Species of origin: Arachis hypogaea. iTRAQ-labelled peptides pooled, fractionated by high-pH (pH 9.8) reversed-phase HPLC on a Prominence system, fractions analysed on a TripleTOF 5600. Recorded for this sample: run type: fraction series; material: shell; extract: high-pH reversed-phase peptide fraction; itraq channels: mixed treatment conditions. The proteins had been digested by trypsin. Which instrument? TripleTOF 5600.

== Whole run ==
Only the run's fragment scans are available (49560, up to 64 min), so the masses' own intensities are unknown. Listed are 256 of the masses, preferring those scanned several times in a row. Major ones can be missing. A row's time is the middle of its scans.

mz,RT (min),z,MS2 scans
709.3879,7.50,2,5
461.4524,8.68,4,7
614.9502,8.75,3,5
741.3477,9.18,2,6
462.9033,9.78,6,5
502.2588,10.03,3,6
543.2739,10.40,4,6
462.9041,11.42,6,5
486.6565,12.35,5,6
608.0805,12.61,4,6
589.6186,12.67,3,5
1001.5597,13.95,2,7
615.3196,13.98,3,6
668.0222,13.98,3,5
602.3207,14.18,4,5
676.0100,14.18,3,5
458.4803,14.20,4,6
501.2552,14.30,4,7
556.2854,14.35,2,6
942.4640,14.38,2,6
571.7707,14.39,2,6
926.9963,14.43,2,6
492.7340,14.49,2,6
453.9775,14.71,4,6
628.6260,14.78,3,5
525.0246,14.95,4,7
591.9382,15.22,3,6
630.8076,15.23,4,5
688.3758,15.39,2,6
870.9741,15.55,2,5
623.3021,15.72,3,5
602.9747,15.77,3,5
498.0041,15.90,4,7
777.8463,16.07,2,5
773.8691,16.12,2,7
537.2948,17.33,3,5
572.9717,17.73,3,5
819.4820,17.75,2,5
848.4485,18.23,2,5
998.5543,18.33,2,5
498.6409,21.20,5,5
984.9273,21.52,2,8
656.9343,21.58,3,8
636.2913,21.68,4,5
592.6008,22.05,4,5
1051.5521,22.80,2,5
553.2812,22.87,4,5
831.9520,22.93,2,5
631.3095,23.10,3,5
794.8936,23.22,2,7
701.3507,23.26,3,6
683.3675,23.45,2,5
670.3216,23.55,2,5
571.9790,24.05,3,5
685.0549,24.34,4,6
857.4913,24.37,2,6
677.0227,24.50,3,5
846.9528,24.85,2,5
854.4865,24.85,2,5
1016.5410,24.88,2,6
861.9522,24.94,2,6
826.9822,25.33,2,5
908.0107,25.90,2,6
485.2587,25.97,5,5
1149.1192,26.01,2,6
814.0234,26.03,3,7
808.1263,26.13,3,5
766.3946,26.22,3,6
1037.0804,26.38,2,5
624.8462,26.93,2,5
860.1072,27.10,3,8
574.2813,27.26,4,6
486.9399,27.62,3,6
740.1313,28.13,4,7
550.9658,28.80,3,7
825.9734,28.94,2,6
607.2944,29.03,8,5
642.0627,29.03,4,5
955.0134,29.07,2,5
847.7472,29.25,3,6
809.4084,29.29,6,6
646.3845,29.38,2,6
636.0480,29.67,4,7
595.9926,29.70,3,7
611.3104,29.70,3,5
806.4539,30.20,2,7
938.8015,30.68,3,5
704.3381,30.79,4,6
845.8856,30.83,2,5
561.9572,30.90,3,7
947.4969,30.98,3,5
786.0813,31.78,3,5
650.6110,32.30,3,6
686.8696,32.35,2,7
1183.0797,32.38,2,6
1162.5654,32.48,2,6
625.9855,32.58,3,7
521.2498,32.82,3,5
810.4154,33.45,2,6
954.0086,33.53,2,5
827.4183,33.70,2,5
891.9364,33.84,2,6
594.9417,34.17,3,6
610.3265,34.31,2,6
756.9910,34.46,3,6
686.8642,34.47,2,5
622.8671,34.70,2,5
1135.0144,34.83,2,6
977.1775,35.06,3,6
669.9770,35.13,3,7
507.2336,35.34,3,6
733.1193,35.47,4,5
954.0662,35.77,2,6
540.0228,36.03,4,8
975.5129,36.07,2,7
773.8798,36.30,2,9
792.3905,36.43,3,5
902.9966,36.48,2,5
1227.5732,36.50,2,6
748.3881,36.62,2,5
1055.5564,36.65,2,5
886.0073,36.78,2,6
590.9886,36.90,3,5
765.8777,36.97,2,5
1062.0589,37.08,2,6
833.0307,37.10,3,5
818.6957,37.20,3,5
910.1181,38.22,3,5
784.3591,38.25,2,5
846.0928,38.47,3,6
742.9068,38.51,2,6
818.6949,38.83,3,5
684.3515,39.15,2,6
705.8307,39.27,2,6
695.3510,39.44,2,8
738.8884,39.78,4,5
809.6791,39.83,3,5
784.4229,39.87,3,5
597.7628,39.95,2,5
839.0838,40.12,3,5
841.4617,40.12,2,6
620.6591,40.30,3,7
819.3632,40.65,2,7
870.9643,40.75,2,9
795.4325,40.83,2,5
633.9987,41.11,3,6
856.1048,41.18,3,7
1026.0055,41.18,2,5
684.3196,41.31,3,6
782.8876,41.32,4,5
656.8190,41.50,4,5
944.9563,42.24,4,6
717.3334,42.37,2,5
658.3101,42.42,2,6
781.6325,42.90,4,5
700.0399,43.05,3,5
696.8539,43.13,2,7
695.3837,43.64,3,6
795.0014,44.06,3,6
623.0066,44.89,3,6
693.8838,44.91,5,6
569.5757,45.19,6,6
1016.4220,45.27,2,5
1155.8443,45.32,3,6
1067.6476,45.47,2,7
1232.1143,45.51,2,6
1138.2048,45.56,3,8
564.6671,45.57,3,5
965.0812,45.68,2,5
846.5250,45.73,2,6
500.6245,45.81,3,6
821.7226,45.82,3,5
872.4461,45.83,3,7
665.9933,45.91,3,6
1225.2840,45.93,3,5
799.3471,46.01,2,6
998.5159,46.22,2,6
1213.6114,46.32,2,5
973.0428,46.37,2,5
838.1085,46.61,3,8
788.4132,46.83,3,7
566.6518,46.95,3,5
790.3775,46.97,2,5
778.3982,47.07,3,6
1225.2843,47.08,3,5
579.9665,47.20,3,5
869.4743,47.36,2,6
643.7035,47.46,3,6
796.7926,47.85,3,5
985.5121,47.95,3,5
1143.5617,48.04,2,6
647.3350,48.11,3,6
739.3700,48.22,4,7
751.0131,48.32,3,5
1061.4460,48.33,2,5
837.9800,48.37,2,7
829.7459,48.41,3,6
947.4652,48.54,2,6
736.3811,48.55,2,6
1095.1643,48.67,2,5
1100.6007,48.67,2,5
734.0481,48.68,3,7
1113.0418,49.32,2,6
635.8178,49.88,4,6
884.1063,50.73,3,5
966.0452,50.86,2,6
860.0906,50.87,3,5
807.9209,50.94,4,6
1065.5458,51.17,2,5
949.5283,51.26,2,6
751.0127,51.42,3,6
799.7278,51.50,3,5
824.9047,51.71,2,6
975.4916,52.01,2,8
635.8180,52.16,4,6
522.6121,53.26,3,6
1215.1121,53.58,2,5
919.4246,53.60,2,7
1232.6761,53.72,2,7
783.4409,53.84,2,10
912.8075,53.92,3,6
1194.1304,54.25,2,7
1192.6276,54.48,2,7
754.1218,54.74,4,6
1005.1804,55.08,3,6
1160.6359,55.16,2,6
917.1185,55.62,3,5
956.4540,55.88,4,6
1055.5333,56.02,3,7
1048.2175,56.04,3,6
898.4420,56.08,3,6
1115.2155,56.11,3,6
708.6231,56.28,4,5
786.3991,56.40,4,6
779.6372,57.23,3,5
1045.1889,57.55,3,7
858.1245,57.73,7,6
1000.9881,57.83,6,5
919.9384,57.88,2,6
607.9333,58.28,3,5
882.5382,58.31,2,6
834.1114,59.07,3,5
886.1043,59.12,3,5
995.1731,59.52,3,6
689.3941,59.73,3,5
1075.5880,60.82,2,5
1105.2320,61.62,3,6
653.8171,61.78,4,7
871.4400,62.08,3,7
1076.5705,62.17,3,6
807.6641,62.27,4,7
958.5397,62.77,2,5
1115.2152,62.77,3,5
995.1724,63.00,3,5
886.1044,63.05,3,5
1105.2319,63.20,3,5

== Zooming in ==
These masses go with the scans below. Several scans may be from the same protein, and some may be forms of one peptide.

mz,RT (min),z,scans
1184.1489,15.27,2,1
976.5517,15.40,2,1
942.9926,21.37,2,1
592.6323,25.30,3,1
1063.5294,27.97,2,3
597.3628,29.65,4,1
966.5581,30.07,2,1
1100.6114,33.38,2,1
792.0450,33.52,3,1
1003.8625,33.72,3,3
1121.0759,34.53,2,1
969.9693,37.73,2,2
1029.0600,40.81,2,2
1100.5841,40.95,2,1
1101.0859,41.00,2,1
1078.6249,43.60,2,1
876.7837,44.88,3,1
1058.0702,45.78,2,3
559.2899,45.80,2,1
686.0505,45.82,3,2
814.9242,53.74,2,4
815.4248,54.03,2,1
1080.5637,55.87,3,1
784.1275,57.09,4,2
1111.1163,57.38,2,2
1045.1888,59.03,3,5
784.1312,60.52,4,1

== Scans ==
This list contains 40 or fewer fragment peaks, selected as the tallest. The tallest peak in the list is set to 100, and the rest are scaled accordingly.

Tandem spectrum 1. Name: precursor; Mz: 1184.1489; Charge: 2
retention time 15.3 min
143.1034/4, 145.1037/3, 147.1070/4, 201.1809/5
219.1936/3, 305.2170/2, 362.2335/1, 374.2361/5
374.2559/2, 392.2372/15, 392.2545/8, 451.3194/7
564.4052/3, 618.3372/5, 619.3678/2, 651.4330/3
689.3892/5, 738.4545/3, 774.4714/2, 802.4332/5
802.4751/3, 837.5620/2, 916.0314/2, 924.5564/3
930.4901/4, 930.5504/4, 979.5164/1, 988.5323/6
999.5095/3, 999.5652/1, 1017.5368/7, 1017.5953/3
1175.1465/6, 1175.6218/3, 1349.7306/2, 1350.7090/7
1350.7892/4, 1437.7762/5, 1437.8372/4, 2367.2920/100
Interpretation: [+304.2054]-SPEALQSPQSNSVSSLK[+304.2054]
Posterior probability: 99%
Annotated peaks:
cleaved tag 305.2170
b1 392.2372
y1 451.3194
y2 564.4052
b3 618.3372
y3 651.4330
b4 689.3892
y4 738.4545
a5 774.4714
b5 802.4751
y5 837.5620
y6 924.5564
b6 930.4901
y16-H2O 2+ 979.5164
y16 2+ 988.5323
b7-H2O 999.5652
b7 1017.5368
p-H2O 2+ 1175.1465
p-NH3 2+ 1175.6218
y10 1350.7892
y11 1437.7762
p 2367.2920

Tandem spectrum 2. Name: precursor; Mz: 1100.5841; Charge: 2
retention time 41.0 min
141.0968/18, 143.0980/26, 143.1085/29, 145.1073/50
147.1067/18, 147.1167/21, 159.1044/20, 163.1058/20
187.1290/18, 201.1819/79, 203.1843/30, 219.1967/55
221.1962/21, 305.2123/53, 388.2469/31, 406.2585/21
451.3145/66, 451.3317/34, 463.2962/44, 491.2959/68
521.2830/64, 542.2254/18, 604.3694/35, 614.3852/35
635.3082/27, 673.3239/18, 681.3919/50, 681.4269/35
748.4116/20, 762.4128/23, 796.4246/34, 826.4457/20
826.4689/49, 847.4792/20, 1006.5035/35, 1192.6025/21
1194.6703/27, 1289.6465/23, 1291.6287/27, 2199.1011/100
Interpretation: [+304.2054]-WIGTEDWVLN[+0.9840]TEK[+304.2054]
Posterior probability: 98%
Annotated peaks:
cleaved tag 305.2123
y1 451.3145
a1 463.2962
b1 491.2959
b2 604.3694
y3 681.3919
b4 762.4128
y4 796.4246
b6 1006.5035
b7 1192.6025
y7 1194.6703
b8 1291.6287

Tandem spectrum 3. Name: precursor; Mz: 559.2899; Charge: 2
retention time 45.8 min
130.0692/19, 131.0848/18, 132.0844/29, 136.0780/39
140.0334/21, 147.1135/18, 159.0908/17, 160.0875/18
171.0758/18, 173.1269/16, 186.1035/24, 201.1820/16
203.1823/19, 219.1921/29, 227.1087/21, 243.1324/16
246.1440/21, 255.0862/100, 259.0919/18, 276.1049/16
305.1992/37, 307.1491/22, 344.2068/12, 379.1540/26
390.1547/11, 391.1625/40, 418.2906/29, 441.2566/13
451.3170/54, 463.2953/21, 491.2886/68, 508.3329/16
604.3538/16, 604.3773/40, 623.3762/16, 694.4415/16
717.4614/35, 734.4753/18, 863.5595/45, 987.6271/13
Interpretation: not identified

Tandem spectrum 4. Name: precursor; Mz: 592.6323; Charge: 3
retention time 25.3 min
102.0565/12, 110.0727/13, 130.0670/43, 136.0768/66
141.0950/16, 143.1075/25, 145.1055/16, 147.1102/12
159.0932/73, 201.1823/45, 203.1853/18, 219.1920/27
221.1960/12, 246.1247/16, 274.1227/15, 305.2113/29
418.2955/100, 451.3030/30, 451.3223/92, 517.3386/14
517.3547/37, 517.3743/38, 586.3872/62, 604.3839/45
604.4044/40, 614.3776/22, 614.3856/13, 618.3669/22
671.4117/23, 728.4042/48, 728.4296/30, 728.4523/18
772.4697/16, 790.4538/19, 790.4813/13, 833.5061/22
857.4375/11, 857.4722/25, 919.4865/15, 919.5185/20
Interpretation: [+304.2054]-IDEQEEYNK[+304.2054]
Posterior probability: 85%
Could also be: something else (confidence 15%)
Annotated peaks:
imm(E) 102.0565
imm(Y) 136.0768
cleaved tag 305.2113
b1 418.2955
y1 451.3223
y3 728.4296
b4 790.4538
y4 857.4722
b5 919.4865

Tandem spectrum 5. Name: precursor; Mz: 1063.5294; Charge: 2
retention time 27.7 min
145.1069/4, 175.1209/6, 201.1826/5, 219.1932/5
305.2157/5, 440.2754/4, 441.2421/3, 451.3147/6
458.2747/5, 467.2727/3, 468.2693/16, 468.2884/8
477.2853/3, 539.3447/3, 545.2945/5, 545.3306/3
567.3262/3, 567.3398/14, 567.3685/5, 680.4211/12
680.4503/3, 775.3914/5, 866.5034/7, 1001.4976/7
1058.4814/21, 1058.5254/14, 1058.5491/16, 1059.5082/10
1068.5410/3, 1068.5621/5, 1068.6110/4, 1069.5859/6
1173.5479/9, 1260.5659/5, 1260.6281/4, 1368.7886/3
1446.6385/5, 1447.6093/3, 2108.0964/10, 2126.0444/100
Interpretation: [+304.2054]-YVLWSN[+0.9840]GPETESPSVR
Posterior probability: 99%
Annotated peaks:
y1 175.1209
cleaved tag 305.2157
a1 440.2754
y4-NH3 441.2421
y4 458.2747
b1 468.2693
a2 539.3447
y5 545.2945
b2 567.3398
b3 680.4211
y7 775.3914
b4 866.5034
y9 1001.4976
y10 1058.5254
b6 1068.5621
y11 1173.5479
y12 1260.5659
y13 1446.6385
p 2126.0444

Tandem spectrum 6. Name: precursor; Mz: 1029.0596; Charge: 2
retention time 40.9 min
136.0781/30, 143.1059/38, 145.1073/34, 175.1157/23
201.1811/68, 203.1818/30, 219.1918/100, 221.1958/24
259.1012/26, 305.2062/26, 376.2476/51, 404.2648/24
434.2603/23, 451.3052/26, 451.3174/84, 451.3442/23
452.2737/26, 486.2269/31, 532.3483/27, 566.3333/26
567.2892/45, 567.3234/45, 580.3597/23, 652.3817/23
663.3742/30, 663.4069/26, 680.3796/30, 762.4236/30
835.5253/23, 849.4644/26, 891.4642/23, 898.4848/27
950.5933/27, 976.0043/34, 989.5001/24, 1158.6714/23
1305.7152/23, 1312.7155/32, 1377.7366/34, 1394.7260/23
Interpretation: [+304.2054]-AGVMVSSVDDLIDK[+304.2054]
Posterior probability: 99%
Annotated peaks:
cleaved tag 305.2062
b1 376.2476
y1 451.3174
b3 532.3483
y2 566.3333
b4 663.3742
b5 762.4236
b6 849.4644
y10-NH3 1377.7366
y10 1394.7260

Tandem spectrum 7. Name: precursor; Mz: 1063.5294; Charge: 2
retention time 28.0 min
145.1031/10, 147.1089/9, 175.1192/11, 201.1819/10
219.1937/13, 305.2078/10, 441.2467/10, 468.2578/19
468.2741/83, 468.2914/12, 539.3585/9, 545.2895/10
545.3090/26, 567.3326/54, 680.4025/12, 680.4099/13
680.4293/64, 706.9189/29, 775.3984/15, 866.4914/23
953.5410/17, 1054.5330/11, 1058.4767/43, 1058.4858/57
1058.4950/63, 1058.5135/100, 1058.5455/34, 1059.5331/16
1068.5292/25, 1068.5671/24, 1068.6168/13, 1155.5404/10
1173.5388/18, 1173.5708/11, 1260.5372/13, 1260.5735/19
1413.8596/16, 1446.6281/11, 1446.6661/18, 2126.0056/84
The same precursor as scan 5 and at about the same time. Recurring here: scan 5's b1, b3, b6, y1, y7, y10, y11 and y12.
Interpretation: [+304.2054]-YVLWSN[+0.9840]GPETESPSVR
Posterior probability: 99%
Annotated peaks:
y1 175.1192
cleaved tag 305.2078
y4-NH3 441.2467
b1 468.2741
y5 545.3090
b3 680.4293
y7 775.3984
b5 953.5410
p-H2O 2+ 1054.5330
y10 1058.5135
y10 M+1 1059.5331
b6 1068.5671
y11 1173.5388
y12 1260.5735

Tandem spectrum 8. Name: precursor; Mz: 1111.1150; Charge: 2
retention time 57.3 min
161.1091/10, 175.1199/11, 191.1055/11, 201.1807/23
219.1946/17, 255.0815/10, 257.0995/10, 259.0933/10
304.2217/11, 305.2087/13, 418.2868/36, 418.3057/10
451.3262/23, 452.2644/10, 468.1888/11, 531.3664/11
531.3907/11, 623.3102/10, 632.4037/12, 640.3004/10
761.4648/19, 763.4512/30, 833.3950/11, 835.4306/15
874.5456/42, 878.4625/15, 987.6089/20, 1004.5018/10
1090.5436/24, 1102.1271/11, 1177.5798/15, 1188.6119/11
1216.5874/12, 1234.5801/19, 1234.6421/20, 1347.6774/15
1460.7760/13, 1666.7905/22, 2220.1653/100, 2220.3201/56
Interpretation: [+304.2054]-LITELIGSPDDASLGFLR
Posterior probability: 99%
Annotated peaks:
y1 175.1199
cleaved tag 305.2087
b1 418.3057
b2 531.3907
b3 632.4037
b4 761.4648
y7 763.4512
b5 874.5456
y8 878.4625
b6 987.6089
y10 1090.5436
p-H2O 2+ 1102.1271
y11 1177.5798
y12-H2O 1216.5874
y12 1234.5801
y13 1347.6774
y14 1460.7760

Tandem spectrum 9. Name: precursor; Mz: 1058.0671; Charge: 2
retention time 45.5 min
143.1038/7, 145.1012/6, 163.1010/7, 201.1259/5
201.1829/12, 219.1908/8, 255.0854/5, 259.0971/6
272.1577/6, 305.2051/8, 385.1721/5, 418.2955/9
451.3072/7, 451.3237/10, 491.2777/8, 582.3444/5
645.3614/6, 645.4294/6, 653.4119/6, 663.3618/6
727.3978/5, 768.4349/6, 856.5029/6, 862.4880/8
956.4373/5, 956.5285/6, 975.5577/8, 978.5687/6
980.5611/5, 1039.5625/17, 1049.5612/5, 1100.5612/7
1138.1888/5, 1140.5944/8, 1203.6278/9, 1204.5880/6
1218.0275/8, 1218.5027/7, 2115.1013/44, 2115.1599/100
Interpretation: [+304.2054]-WTAQALLAGADMMK[+304.2054]
Posterior probability: 90%
Annotated peaks:
cleaved tag 305.2051
y1 451.3237
b1 491.2777
y2 582.3444
b3-H2O 645.3614
b3 663.3618
b5 862.4880
y6 956.4373
b6 975.5577
p-NH3 2+ 1049.5612
y8 1140.5944
p 2115.1599

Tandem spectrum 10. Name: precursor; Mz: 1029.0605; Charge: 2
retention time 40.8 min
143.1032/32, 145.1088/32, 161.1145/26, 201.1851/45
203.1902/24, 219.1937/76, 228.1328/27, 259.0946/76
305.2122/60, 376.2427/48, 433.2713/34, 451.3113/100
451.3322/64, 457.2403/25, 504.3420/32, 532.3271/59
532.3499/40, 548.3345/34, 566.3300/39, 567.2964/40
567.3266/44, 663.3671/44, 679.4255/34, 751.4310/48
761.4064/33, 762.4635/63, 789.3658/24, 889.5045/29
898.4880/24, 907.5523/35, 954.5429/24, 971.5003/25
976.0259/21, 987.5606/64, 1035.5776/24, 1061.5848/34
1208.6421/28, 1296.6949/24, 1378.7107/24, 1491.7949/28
The same precursor as scan 6 and at about the same time. Shared peaks include scan 6's b1, b3, b4, y1 and y2.
Interpretation: [+304.2054]-AGVMVSSVDDLIDK[+304.2054]
Posterior probability: 99%
Annotated peaks:
cleaved tag 305.2122
b1 376.2427
b2 433.2713
y1 451.3113
a3 504.3420
b3 532.3499
y2-H2O 548.3345
y2 566.3300
b4 663.3671
y3 679.4255
b5 762.4635
y5-H2O 889.5045
y5 907.5523
b8 1035.5776
y8 1208.6421
b11 1378.7107
b12 1491.7949

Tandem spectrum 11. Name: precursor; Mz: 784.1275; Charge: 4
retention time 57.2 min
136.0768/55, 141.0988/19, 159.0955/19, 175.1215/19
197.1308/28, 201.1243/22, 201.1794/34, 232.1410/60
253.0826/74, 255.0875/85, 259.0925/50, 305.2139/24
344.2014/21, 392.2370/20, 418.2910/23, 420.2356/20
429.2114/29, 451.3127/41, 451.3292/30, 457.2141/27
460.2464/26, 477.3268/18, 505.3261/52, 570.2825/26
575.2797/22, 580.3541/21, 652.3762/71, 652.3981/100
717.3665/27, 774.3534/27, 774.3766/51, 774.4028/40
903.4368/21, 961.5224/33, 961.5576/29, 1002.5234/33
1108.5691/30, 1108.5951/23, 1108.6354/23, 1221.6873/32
Interpretation: [+304.2054]-SLFPPDFLFGVGTSAYQVEGAADIDGR
Posterior probability: 99%
Annotated peaks:
imm(Y) 136.0768
y1 175.1215
y2 232.1410
cleaved tag 305.2139
b1 392.2370
internal FPPD 457.2141
y4 460.2464
a2 477.3268
b2 505.3261
y5 575.2797
b3 652.3981
y7 717.3665
y8 774.3766
y9 903.4368
b6 961.5224
y10 1002.5234
b7 1108.5951
b8 1221.6873

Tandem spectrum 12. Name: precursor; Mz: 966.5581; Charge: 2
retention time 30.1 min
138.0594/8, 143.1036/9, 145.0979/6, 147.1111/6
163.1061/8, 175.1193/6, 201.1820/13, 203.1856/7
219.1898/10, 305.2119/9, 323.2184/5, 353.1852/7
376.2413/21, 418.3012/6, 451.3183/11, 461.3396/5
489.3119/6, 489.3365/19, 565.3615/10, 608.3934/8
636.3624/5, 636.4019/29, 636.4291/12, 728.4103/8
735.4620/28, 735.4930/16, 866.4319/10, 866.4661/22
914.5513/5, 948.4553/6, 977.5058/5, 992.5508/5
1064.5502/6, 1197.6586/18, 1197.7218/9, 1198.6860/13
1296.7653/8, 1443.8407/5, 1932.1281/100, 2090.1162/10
Interpretation: [+304.2054]-ALFVPSVSVYNK[+304.2054]
Posterior probability: 99%
Annotated peaks:
cleaved tag 305.2119
b1 376.2413
y1 451.3183
a2 461.3396
b2 489.3365
y2 565.3615
a3 608.3934
b3 636.4019
y3 728.4103
b4 735.4620
y5 914.5513
y8 1197.6586
y9 1296.7653
y10 1443.8407
p 1932.1281

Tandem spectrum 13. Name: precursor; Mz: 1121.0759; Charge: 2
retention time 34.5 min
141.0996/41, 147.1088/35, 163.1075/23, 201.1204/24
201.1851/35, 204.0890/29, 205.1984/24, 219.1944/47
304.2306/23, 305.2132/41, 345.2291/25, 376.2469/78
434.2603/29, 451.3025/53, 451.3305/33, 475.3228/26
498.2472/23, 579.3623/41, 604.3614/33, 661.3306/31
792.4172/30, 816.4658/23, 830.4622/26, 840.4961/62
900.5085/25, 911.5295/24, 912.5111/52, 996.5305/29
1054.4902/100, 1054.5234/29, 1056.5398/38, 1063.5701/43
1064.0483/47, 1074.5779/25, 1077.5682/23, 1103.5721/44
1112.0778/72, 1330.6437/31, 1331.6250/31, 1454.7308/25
Interpretation: [+304.2054]-AASEEFDLYAFNAGK[+304.2054]
Posterior probability: 99%
Annotated peaks:
cleaved tag 305.2132
b1 376.2469
y1 451.3305
y3 579.3623
b5 792.4172
y5 840.4961
y6 911.5295
b7 1054.4902
y7 1074.5779
p-H2O 2+ 1112.0778
b9 1330.6437
b9 M+1 1331.6250

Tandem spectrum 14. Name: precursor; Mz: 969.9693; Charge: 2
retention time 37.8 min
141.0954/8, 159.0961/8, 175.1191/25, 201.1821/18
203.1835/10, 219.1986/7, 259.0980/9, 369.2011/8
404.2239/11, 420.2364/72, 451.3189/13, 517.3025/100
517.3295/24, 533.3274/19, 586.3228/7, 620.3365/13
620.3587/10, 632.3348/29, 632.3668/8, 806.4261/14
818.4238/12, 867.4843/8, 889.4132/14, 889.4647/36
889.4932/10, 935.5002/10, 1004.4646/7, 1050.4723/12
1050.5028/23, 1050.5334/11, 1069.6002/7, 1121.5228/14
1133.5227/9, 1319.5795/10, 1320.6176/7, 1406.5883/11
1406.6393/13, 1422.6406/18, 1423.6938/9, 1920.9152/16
Interpretation: [+304.2054]-DLSWEDAWN[+0.9840]ITQR
Posterior probability: 99%
Annotated peaks:
y1 175.1191
y3 404.2239
b1 420.2364
y4 517.3025
b2 533.3274
b3 620.3587
y5 632.3348
b4 806.4261
y6 818.4238
y7 889.4647
b5 935.5002
y8 1004.4646
b6 1050.5028
b7 1121.5228
y9 1133.5227
y10 1319.5795
y11 1406.6393
b9 1422.6406

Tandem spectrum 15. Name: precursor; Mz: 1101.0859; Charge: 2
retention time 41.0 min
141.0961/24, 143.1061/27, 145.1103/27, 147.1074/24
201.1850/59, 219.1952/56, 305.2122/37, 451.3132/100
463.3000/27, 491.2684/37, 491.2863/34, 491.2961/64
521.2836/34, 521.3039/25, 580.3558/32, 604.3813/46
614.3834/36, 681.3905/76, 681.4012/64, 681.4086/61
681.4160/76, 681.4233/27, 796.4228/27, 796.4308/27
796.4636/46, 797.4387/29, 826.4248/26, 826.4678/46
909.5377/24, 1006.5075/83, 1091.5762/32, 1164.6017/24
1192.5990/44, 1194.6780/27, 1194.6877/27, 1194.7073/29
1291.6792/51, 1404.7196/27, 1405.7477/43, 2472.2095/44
Interpretation: [+304.2054]-WIGTEDWVLN[+0.9840]TEK[+304.2054] selected as M+1
Posterior probability: 90%
Annotated peaks:
cleaved tag 305.2122
y1 451.3132
a1 463.3000
b1 491.2961
y2 580.3558
b2 604.3813
y3 681.4086
y4 796.4308
y4 M+1 797.4387
y5 909.5377
b6 1006.5075
p-H2O 2+ 1091.5762
a7 1164.6017
b7 1192.5990
y7 1194.6780
b8 1291.6792
b9 1404.7196

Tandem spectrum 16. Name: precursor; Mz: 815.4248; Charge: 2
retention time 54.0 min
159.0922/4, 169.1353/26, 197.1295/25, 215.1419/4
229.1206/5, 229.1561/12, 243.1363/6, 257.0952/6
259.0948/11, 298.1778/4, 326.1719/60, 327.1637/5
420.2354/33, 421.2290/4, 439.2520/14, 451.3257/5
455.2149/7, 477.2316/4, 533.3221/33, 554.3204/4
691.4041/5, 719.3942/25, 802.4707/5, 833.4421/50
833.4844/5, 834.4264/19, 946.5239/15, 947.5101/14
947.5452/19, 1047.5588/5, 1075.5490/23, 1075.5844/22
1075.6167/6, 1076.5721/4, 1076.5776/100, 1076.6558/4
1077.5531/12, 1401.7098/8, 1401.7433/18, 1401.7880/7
Interpretation: [+304.2054]-DIWN[+0.9840]IEPVELP
Posterior probability: 50%
Could also be: [+304.2054]-DIWNIEPVELP selected as M+1 (confidence 35%); something else (confidence 15%)
The 1 Da shift has two readings: isotope or deamidation.
Annotated peaks (best match):
imm(W) 159.0922
y2 229.1561
internal EPV 326.1719
b1 420.2354
y4-H2O 439.2520
internal N[+0.9840]IEP 455.2149
b2 533.3221
y5 554.3204
a3 691.4041
b3 719.3942
b4 834.4264
b5 947.5101
b6 1076.5721
b9 1401.7098

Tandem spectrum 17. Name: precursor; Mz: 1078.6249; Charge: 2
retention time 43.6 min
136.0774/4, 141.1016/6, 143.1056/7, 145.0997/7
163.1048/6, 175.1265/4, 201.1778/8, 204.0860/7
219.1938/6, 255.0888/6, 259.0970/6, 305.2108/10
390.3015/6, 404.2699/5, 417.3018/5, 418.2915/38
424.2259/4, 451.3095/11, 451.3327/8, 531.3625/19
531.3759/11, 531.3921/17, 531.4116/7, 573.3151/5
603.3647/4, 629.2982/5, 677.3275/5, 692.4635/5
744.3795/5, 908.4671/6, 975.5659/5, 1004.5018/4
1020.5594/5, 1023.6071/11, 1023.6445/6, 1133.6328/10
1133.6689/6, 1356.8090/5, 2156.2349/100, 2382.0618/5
Interpretation: [+304.2054]-IIPGDYGLPSFGAIK[+304.2054]
Posterior probability: 99%
Annotated peaks:
imm(Y) 136.0774
cleaved tag 305.2108
a1 390.3015
b1 418.2915
y1 451.3095
b2 531.3759
y4 692.4635
b7 1020.5594
y7 1023.6071
b8 1133.6328
y10 1356.8090
p 2156.2349

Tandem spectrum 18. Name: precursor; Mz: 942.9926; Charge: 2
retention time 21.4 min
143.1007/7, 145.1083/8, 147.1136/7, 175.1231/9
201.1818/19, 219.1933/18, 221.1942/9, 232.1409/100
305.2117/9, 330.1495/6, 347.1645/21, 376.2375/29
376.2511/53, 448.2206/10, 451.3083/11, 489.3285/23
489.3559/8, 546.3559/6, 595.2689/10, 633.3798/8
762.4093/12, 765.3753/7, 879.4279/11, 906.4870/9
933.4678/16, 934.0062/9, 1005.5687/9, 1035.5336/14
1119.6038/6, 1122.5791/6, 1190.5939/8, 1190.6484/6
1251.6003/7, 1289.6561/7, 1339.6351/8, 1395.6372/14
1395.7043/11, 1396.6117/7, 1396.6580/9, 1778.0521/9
Interpretation: [+304.2054]-ALGSESGVNAVFTN[+0.9840]GR selected as M+1
Posterior probability: 90%
Annotated peaks:
y1 175.1231
y2 232.1409
cleaved tag 305.2117
y3-NH3 330.1495
y3 347.1645
b1 376.2511
y4 448.2206
b2 489.3285
b3 546.3559
y5 595.2689
b4 633.3798
b5 762.4093
y7 765.3753
y8 879.4279
b7 906.4870
p-H2O 2+ 933.4678
p-NH3 2+ 934.0062
b8 1005.5687
y10 1035.5336
b9 1119.6038
y11 1122.5791
b10 1190.6484
y12 1251.6003
b11 1289.6561
y14 1395.6372
y14 M+1 1396.6580

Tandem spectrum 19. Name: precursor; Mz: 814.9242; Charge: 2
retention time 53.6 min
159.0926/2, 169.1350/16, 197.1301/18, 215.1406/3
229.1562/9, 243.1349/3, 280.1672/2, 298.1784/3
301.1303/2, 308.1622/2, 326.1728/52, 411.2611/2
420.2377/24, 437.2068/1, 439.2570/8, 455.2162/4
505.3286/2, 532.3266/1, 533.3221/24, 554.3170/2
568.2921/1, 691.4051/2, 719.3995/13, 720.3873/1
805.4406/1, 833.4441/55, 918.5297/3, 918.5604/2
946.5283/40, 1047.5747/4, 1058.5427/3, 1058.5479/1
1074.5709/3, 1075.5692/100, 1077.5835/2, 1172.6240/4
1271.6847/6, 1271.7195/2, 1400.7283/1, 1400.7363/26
Interpretation: [+304.2054]-DIWNIEPVELP
Posterior probability: 99%
Annotated peaks:
imm(W) 159.0926
internal PV-CO 169.1350
internal PV 197.1301
internal IE-CO 215.1406
y2 229.1562
internal IE 243.1349
internal WN 301.1303
internal EPV-H2O 308.1622
internal EPV 326.1728
b1 420.2377
y4-H2O 439.2570
internal EPVE 455.2162
a2 505.3286
b2 533.3221
y5 554.3170
a3 691.4051
b3 719.3995
a4 805.4406
b4 833.4441
a5 918.5297
b5 946.5283
a6 1047.5747
b6-NH3 1058.5479
b6 1075.5692
b7 1172.6240
b8 1271.6847
b9 1400.7363

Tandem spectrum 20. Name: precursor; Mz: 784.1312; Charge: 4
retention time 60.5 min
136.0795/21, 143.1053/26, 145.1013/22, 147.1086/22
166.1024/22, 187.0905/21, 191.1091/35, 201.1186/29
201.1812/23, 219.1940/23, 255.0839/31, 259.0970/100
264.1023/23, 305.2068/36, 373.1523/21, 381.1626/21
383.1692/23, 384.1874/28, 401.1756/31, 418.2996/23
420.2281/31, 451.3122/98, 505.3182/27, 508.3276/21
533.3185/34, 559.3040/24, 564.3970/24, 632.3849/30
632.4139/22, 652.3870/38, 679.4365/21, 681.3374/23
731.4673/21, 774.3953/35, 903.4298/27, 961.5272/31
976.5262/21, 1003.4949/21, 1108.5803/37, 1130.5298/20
The same precursor as scan 11, but 3 min later. The peaks in common include scan 11's b2, b3, b6, b7 and y9.
Interpretation: [+304.2054]-SLFPPDFLFGVGTSAYQVEGAADIDGR
Posterior probability: 90%
Annotated peaks:
cleaved tag 305.2068
b2 505.3182
b3 652.3870
b4-H2O 731.4673
y8 774.3953
y9 903.4298
b6 961.5272
b7 1108.5803
y11 1130.5298

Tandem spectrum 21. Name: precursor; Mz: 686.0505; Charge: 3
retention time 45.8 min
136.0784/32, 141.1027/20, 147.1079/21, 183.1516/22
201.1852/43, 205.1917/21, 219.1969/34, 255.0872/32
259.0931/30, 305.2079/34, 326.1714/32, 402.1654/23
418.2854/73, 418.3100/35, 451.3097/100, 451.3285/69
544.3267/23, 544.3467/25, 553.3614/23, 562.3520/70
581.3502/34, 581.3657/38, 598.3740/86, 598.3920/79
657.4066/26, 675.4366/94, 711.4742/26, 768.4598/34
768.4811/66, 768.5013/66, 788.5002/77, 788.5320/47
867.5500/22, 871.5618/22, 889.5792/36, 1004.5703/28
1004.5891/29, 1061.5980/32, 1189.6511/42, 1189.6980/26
Interpretation: none found

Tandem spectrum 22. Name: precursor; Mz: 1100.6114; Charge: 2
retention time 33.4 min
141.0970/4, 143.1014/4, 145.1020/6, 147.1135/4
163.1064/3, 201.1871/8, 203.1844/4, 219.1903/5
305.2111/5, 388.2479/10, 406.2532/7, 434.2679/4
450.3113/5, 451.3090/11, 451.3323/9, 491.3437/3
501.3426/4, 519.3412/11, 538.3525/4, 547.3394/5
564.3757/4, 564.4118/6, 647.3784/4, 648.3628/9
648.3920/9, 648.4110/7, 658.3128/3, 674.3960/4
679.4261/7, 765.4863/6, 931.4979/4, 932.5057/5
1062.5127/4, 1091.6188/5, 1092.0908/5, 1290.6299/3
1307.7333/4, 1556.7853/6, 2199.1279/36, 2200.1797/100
Interpretation: [+304.2054]-TIEPQTFSVVDDLK[+304.2054]
Posterior probability: 99%
Annotated peaks:
cleaved tag 305.2111
b1 406.2532
y1 451.3090
a2 491.3437
b2-H2O 501.3426
b2 519.3412
y2 564.4118
b3 648.3920
y3 679.4261
p-H2O 2+ 1091.6188
p-NH3 2+ 1092.0908
b9 1307.7333

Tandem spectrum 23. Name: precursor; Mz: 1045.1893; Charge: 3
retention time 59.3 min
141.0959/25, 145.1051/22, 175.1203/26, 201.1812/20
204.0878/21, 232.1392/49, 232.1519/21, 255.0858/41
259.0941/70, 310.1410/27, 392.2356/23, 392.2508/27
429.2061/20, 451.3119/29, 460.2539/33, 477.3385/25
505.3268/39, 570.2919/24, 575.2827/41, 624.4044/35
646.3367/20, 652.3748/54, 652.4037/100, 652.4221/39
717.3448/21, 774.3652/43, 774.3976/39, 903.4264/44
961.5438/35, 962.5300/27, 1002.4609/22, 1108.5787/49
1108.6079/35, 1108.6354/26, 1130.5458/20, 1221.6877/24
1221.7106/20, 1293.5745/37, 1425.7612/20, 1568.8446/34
Same neutral mass as scan 20, at another charge. Shared peaks include that scan's b2, b6, y9 and y11.
Interpretation: [+304.2054]-SLFPPDFLFGVGTSAYQVEGAADIDGR
Posterior probability: 99%
Annotated peaks:
y1 175.1203
y2 232.1392
internal PPD 310.1410
b1 392.2508
y4 460.2539
a2 477.3385
b2 505.3268
internal PPDFL 570.2919
y5 575.2827
a3 624.4044
y6 646.3367
b3 652.4037
y7 717.3448
y8 774.3652
y9 903.4264
b6 961.5438
y10 1002.4609
b7 1108.6079
y11 1130.5458
b8 1221.6877
y12 1293.5745
b10 1425.7612

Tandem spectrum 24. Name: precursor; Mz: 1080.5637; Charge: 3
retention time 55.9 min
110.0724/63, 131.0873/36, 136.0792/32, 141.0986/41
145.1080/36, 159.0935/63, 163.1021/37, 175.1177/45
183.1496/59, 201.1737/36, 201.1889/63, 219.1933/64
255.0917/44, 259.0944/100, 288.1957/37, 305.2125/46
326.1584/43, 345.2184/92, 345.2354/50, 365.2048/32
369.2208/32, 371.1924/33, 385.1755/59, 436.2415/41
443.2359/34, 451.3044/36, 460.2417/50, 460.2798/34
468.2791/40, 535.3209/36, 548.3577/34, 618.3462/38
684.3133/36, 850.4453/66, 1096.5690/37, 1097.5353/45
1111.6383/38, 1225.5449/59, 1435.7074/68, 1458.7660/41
Interpretation: [+304.2054]-MVTVDMDEPLPLHPVGVLFGTLDNGLR
Posterior probability: 90%
Annotated peaks:
imm(H) 110.0724
y1 175.1177
y2 288.1957
cleaved tag 305.2125
y3 345.2184
b1 436.2415
b2 535.3209
b3-H2O 618.3462
b5 850.4453
b7 1096.5690
b8 1225.5449
b10 1435.7074

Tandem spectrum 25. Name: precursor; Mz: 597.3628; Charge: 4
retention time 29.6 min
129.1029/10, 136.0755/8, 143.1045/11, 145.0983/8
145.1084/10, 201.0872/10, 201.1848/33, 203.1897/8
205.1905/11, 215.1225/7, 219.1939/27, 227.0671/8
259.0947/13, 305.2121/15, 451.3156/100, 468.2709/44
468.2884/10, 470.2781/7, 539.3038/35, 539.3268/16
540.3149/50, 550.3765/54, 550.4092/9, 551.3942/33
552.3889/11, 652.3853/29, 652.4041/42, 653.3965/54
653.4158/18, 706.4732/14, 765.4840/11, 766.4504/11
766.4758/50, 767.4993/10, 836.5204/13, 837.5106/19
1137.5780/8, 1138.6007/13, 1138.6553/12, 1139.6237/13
Interpretation: [+304.2054]-LSFAVSLGLLPVTLSMK[+304.2054] selected as M+2
Posterior probability: 50%
Could also be: something else (confidence 50%)
Annotated peaks:
cleaved tag 305.2121
y1 451.3156
y7 2+ 540.3149
y3-NH3 652.3853
b3 652.4041
b3 M+1 653.3965
y9 2+ 653.4158

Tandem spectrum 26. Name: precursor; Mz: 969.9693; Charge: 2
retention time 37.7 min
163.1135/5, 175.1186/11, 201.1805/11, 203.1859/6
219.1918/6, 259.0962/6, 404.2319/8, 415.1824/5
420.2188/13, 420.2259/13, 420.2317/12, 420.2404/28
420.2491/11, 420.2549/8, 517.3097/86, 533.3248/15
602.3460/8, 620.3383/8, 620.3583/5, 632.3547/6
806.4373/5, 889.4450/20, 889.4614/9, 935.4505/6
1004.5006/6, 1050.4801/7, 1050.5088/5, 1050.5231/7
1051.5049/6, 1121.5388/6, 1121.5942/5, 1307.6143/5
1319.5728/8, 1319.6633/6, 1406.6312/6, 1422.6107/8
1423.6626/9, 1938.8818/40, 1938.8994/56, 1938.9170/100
The same precursor as scan 14 and at about the same time. Recurring here: that scan's b4, b6, b7, y1, y3, y4, y7 and y11.
Interpretation: [+304.2054]-DLSWEDAWN[+0.9840]ITQR
Posterior probability: 99%
Annotated peaks:
y1 175.1186
y3 404.2319
b1 420.2404
y4 517.3097
b2 533.3248
b3-H2O 602.3460
b3 620.3583
b4 806.4373
y7 889.4450
y8 1004.5006
b6 1050.5088
b7 1121.5388
b8 1307.6143
y11 1406.6312

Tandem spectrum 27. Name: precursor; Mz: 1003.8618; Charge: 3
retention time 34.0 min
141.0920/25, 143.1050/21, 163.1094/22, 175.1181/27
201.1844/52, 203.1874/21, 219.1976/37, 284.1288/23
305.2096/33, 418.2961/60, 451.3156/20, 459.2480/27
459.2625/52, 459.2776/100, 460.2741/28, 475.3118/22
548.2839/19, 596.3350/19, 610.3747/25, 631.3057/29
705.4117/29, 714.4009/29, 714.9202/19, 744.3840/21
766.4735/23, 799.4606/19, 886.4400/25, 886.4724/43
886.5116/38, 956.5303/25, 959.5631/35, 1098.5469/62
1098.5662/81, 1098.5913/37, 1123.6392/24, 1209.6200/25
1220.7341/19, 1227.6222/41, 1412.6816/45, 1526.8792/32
Interpretation: [+304.2054]-LGYK[+304.2054]LEDVAGQEPDAALGN[+0.9840]GGLGR
Posterior probability: 98%
Annotated peaks:
y1 175.1181
cleaved tag 305.2096
b1 418.2961
y5 459.2625
y5 M+1 460.2741
b2 475.3118
a3 610.3747
y7 631.3057
b7-H2O 2+ 705.4117
b7 2+ 714.4009
y8 744.3840
internal GYK[+304.2054]L 766.4735
b9 2+ 799.4606
y10 886.4724
b12 2+ 956.5303
y12 1098.5469
y13-H2O 1209.6200
y13 1227.6222
y15 1412.6816
b8 1526.8792

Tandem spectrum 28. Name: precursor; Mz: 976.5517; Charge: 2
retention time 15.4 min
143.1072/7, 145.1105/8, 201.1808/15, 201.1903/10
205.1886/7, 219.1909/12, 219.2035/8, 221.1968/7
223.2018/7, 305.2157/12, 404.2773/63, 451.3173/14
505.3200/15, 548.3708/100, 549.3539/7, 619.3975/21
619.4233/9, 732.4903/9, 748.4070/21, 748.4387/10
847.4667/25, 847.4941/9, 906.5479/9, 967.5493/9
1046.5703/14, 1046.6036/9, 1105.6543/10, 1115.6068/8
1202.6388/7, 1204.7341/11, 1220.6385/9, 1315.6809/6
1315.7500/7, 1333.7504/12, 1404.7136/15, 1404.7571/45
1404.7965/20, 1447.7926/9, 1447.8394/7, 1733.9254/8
Interpretation: [+304.2054]-VTGGEVGAASSLAPK[+304.2054]
Posterior probability: 99%
Annotated peaks:
cleaved tag 305.2157
b1 404.2773
y1 451.3173
b2 505.3200
y2 548.3708
y3 619.3975
y4 732.4903
b5 748.4070
b6 847.4941
y6 906.5479
p-H2O 2+ 967.5493
b9 1046.5703
y9 1105.6543
b10-H2O 1115.6068
b11-H2O 1202.6388
y10 1204.7341
b11 1220.6385
b12-H2O 1315.7500
b12 1333.7504
b13 1404.7571
y13 1447.7926

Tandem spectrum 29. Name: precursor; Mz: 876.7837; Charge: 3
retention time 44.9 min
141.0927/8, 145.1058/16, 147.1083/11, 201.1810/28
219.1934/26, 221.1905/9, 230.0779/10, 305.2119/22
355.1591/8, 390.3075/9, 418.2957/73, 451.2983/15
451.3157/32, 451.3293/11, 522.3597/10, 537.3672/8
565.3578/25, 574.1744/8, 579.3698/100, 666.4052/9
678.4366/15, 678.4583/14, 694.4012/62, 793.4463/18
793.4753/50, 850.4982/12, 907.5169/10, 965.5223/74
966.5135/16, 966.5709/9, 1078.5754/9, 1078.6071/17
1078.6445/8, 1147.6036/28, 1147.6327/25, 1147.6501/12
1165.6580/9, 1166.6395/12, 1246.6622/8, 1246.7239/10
Interpretation: [+304.2054]-IFEVGDISVLDDNNDVGAK[+304.2054]
Posterior probability: 99%
Annotated peaks:
internal DN 230.0779
cleaved tag 305.2119
a1 390.3075
b1 418.2957
y1 451.3157
y2 522.3597
a2 537.3672
b2 565.3578
y3 579.3698
a3 666.4052
y4 678.4366
b3 694.4012
b4 793.4753
b5 850.4982
y6 907.5169
b6 965.5223
b6 M+1 966.5135
b7 1078.6071
b8-H2O 1147.6327
b8 1165.6580
b9-H2O 1246.7239

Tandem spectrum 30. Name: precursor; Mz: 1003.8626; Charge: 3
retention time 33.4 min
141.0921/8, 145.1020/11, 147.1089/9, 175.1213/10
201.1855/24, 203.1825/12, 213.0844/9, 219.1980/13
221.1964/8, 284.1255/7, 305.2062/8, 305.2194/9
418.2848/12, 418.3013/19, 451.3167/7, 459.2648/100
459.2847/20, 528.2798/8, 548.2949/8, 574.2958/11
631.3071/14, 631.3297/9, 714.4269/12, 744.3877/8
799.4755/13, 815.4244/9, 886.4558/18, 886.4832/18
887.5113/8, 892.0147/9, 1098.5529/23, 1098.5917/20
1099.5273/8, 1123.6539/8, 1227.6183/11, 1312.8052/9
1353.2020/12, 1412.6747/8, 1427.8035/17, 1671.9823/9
Same precursor as scan 27. The peaks in common include scan 27's y1, y5, y7, y8, y10, y12, y13 and y15.
Interpretation: [+304.2054]-LGYK[+304.2054]LEDVAGQEPDAALGN[+0.9840]GGLGR
Posterior probability: 98%
Annotated peaks:
y1 175.1213
internal PD 213.0844
internal PDA 284.1255
b1 418.3013
y5 459.2648
y6 574.2958
y7 631.3071
b7 2+ 714.4269
y8 744.3877
b9 2+ 799.4755
y9 815.4244
y10 886.4832
b11 2+ 892.0147
y12 1098.5529
y13 1227.6183
b6 1312.8052
y15 1412.6747
b7 1427.8035

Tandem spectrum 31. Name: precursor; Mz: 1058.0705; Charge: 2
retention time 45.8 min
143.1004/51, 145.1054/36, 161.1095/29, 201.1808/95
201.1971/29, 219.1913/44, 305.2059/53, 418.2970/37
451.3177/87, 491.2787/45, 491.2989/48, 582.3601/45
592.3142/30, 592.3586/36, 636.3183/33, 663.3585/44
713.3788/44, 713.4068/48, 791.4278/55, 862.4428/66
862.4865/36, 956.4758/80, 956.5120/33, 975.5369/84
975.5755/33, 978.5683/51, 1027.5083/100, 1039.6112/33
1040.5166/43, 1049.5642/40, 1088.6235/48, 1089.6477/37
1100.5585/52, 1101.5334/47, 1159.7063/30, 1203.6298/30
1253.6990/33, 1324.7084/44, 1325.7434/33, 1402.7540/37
Same precursor as scan 9 and at about the same time. Recurring here: scan 9's b3, b5, b6 and y1.
Interpretation: [+304.2054]-WTAQALLAGADMMK[+304.2054]
Posterior probability: 99%
Annotated peaks:
y1 451.3177
b1 491.2989
y2 582.3601
b2 592.3586
b3 663.3585
y3 713.4068
b4 791.4278
b5 862.4865
y6 956.4758
b6 975.5755
y7 1027.5083
p-NH3 2+ 1049.5642
b7 1088.6235
b8 1159.7063
y9 1253.6990
y10 1324.7084
b11 1402.7540

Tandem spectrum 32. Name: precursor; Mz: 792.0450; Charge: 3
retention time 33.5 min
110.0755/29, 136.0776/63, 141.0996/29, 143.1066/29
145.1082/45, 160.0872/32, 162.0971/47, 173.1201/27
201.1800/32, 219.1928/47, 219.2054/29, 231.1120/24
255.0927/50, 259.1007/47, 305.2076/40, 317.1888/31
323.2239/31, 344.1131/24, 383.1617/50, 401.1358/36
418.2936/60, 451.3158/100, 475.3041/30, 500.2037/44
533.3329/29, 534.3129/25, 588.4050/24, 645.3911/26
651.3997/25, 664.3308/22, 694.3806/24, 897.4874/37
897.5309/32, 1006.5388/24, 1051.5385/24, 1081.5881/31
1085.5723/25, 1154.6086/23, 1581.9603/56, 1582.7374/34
Interpretation: [+304.2054]-AVGLIYGDWDESYSEIPR
Posterior probability: 30%
Could also be: [+304.2054]-AVGIIYGDWDESYSEIPR (confidence 30%); [+304.2054]-GIHPSDLFQMMEDRTHR (confidence 10%); something else (confidence 30%)
Annotated peaks (best match):
imm(Y) 136.0776
cleaved tag 305.2076
b2 475.3041

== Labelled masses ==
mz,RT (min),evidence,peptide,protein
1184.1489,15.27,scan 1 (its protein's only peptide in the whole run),[+304.2054]-SPEALQSPQSNSVSSLK[+304.2054],Stem-specific protein (A0A444XX06) (rests on one peptide)
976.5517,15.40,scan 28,[+304.2054]-VTGGEVGAASSLAPK[+304.2054],60S ribosomal protein L12 (A0A445BVX4)
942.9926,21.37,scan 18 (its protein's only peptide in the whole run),[+304.2054]-ALGSESGVNAVFTN[+0.9840]GR selected as M+1,UDP-glucose:glycoprotein glucosyltransferase (A0A445BA60) (rests on one peptide)
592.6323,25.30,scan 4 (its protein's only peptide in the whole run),[+304.2054]-IDEQEEYNK[+304.2054],Glycine-rich protein (A0A445CJZ5) (rests on one peptide)
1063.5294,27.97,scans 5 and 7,[+304.2054]-YVLWSN[+0.9840]GPETESPSVR,Allene oxide synthase (A0A445CBQ5)
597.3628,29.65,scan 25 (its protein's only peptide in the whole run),[+304.2054]-LSFAVSLGLLPVTLSMK[+304.2054] selected as M+2 (uncertain),"GPI inositol-deacylase (A0A445CUB7), if the peptide is right (rests on one peptide)"
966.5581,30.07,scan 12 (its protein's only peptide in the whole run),[+304.2054]-ALFVPSVSVYNK[+304.2054],Folylpolyglutamate synthase (A0A444YCZ4) (rests on one peptide)
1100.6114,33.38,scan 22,[+304.2054]-TIEPQTFSVVDDLK[+304.2054],Zinc protease PQQL-like (A0A445A054)
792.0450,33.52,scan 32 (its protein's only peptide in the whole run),[+304.2054]-AVGLIYGDWDESYSEIPR (only a guess),"SWIM-type domain-containing protein (A0A444XKZ0), if the peptide is right (rests on one peptide)"
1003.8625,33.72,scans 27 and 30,[+304.2054]-LGYK[+304.2054]LEDVAGQEPDAALGN[+0.9840]GGLGR,"Alpha-1,4 glucan phosphorylase (A0A445B2U3)"
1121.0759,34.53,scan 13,[+304.2054]-AASEEFDLYAFNAGK[+304.2054],"Alpha-1,4 glucan phosphorylase (A0A445B2U3)"
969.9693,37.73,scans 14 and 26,[+304.2054]-DLSWEDAWN[+0.9840]ITQR,"Alpha-1,4 glucan phosphorylase (A0A445B2U3)"
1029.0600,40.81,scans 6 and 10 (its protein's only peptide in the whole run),[+304.2054]-AGVMVSSVDDLIDK[+304.2054],Electron transfer flavoprotein subunit beta (A0A445BHQ2) (rests on one peptide)
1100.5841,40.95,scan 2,[+304.2054]-WIGTEDWVLN[+0.9840]TEK[+304.2054],"Alpha-1,4 glucan phosphorylase (A0A445B2U3)"
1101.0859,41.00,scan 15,[+304.2054]-WIGTEDWVLN[+0.9840]TEK[+304.2054] selected as M+1,"Alpha-1,4 glucan phosphorylase (A0A445B2U3)"
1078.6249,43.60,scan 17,[+304.2054]-IIPGDYGLPSFGAIK[+304.2054],a variant or close relative of Allene oxide synthase (A0A445CBQ5)
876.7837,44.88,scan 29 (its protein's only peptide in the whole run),[+304.2054]-IFEVGDISVLDDNNDVGAK[+304.2054],phenylalanine--tRNA ligase (A0A445EJS6) (rests on one peptide)
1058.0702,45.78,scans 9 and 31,[+304.2054]-WTAQALLAGADMMK[+304.2054],Eukaryotic translation initiation factor 3 subunit D (A0A444WYH7)
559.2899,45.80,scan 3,unknown,-
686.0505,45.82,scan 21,unknown,-
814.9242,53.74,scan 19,[+304.2054]-DIWNIEPVELP,"Alpha-1,4 glucan phosphorylase (A0A445B2U3)"
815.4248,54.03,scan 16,[+304.2054]-DIWN[+0.9840]IEPVELP (uncertain),"Alpha-1,4 glucan phosphorylase (A0A445B2U3)"
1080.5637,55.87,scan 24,[+304.2054]-MVTVDMDEPLPLHPVGVLFGTLDNGLR,Zinc protease PQQL-like (A0A445A054)
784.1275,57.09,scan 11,[+304.2054]-SLFPPDFLFGVGTSAYQVEGAADIDGR,Beta-glucosidase (A0A444Y206)
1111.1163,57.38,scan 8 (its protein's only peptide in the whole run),[+304.2054]-LITELIGSPDDASLGFLR,a variant or close relative of mitogen-activated protein kinase (A0A445EIF8) (rests on one peptide)
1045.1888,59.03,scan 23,[+304.2054]-SLFPPDFLFGVGTSAYQVEGAADIDGR,Beta-glucosidase (A0A444Y206)
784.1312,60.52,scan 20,[+304.2054]-SLFPPDFLFGVGTSAYQVEGAADIDGR,Beta-glucosidase (A0A444Y206)

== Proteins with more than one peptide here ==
- Scans 2, 13, 14, 15, 16, 19, 26, 27 and 30: 5 peptides of Alpha-1,4 glucan phosphorylase (Ahy_A10g047551, A0A445B2U3). These scans cover residues 194-217, 328-342, 434-446, 648-660 and 971-981 of its 981 residues.
- Scans 5, 7 and 17: 2 peptides of Allene oxide synthase (Ahy_A07g034371, A0A445CBQ5) or of its close relatives.
- Scans 22 and 24: 2 peptides of Zinc protease PQQL-like (Ahy_B03g064719, A0A445A054). These scans cover residues 24-50 and 466-479 of its 1012 residues.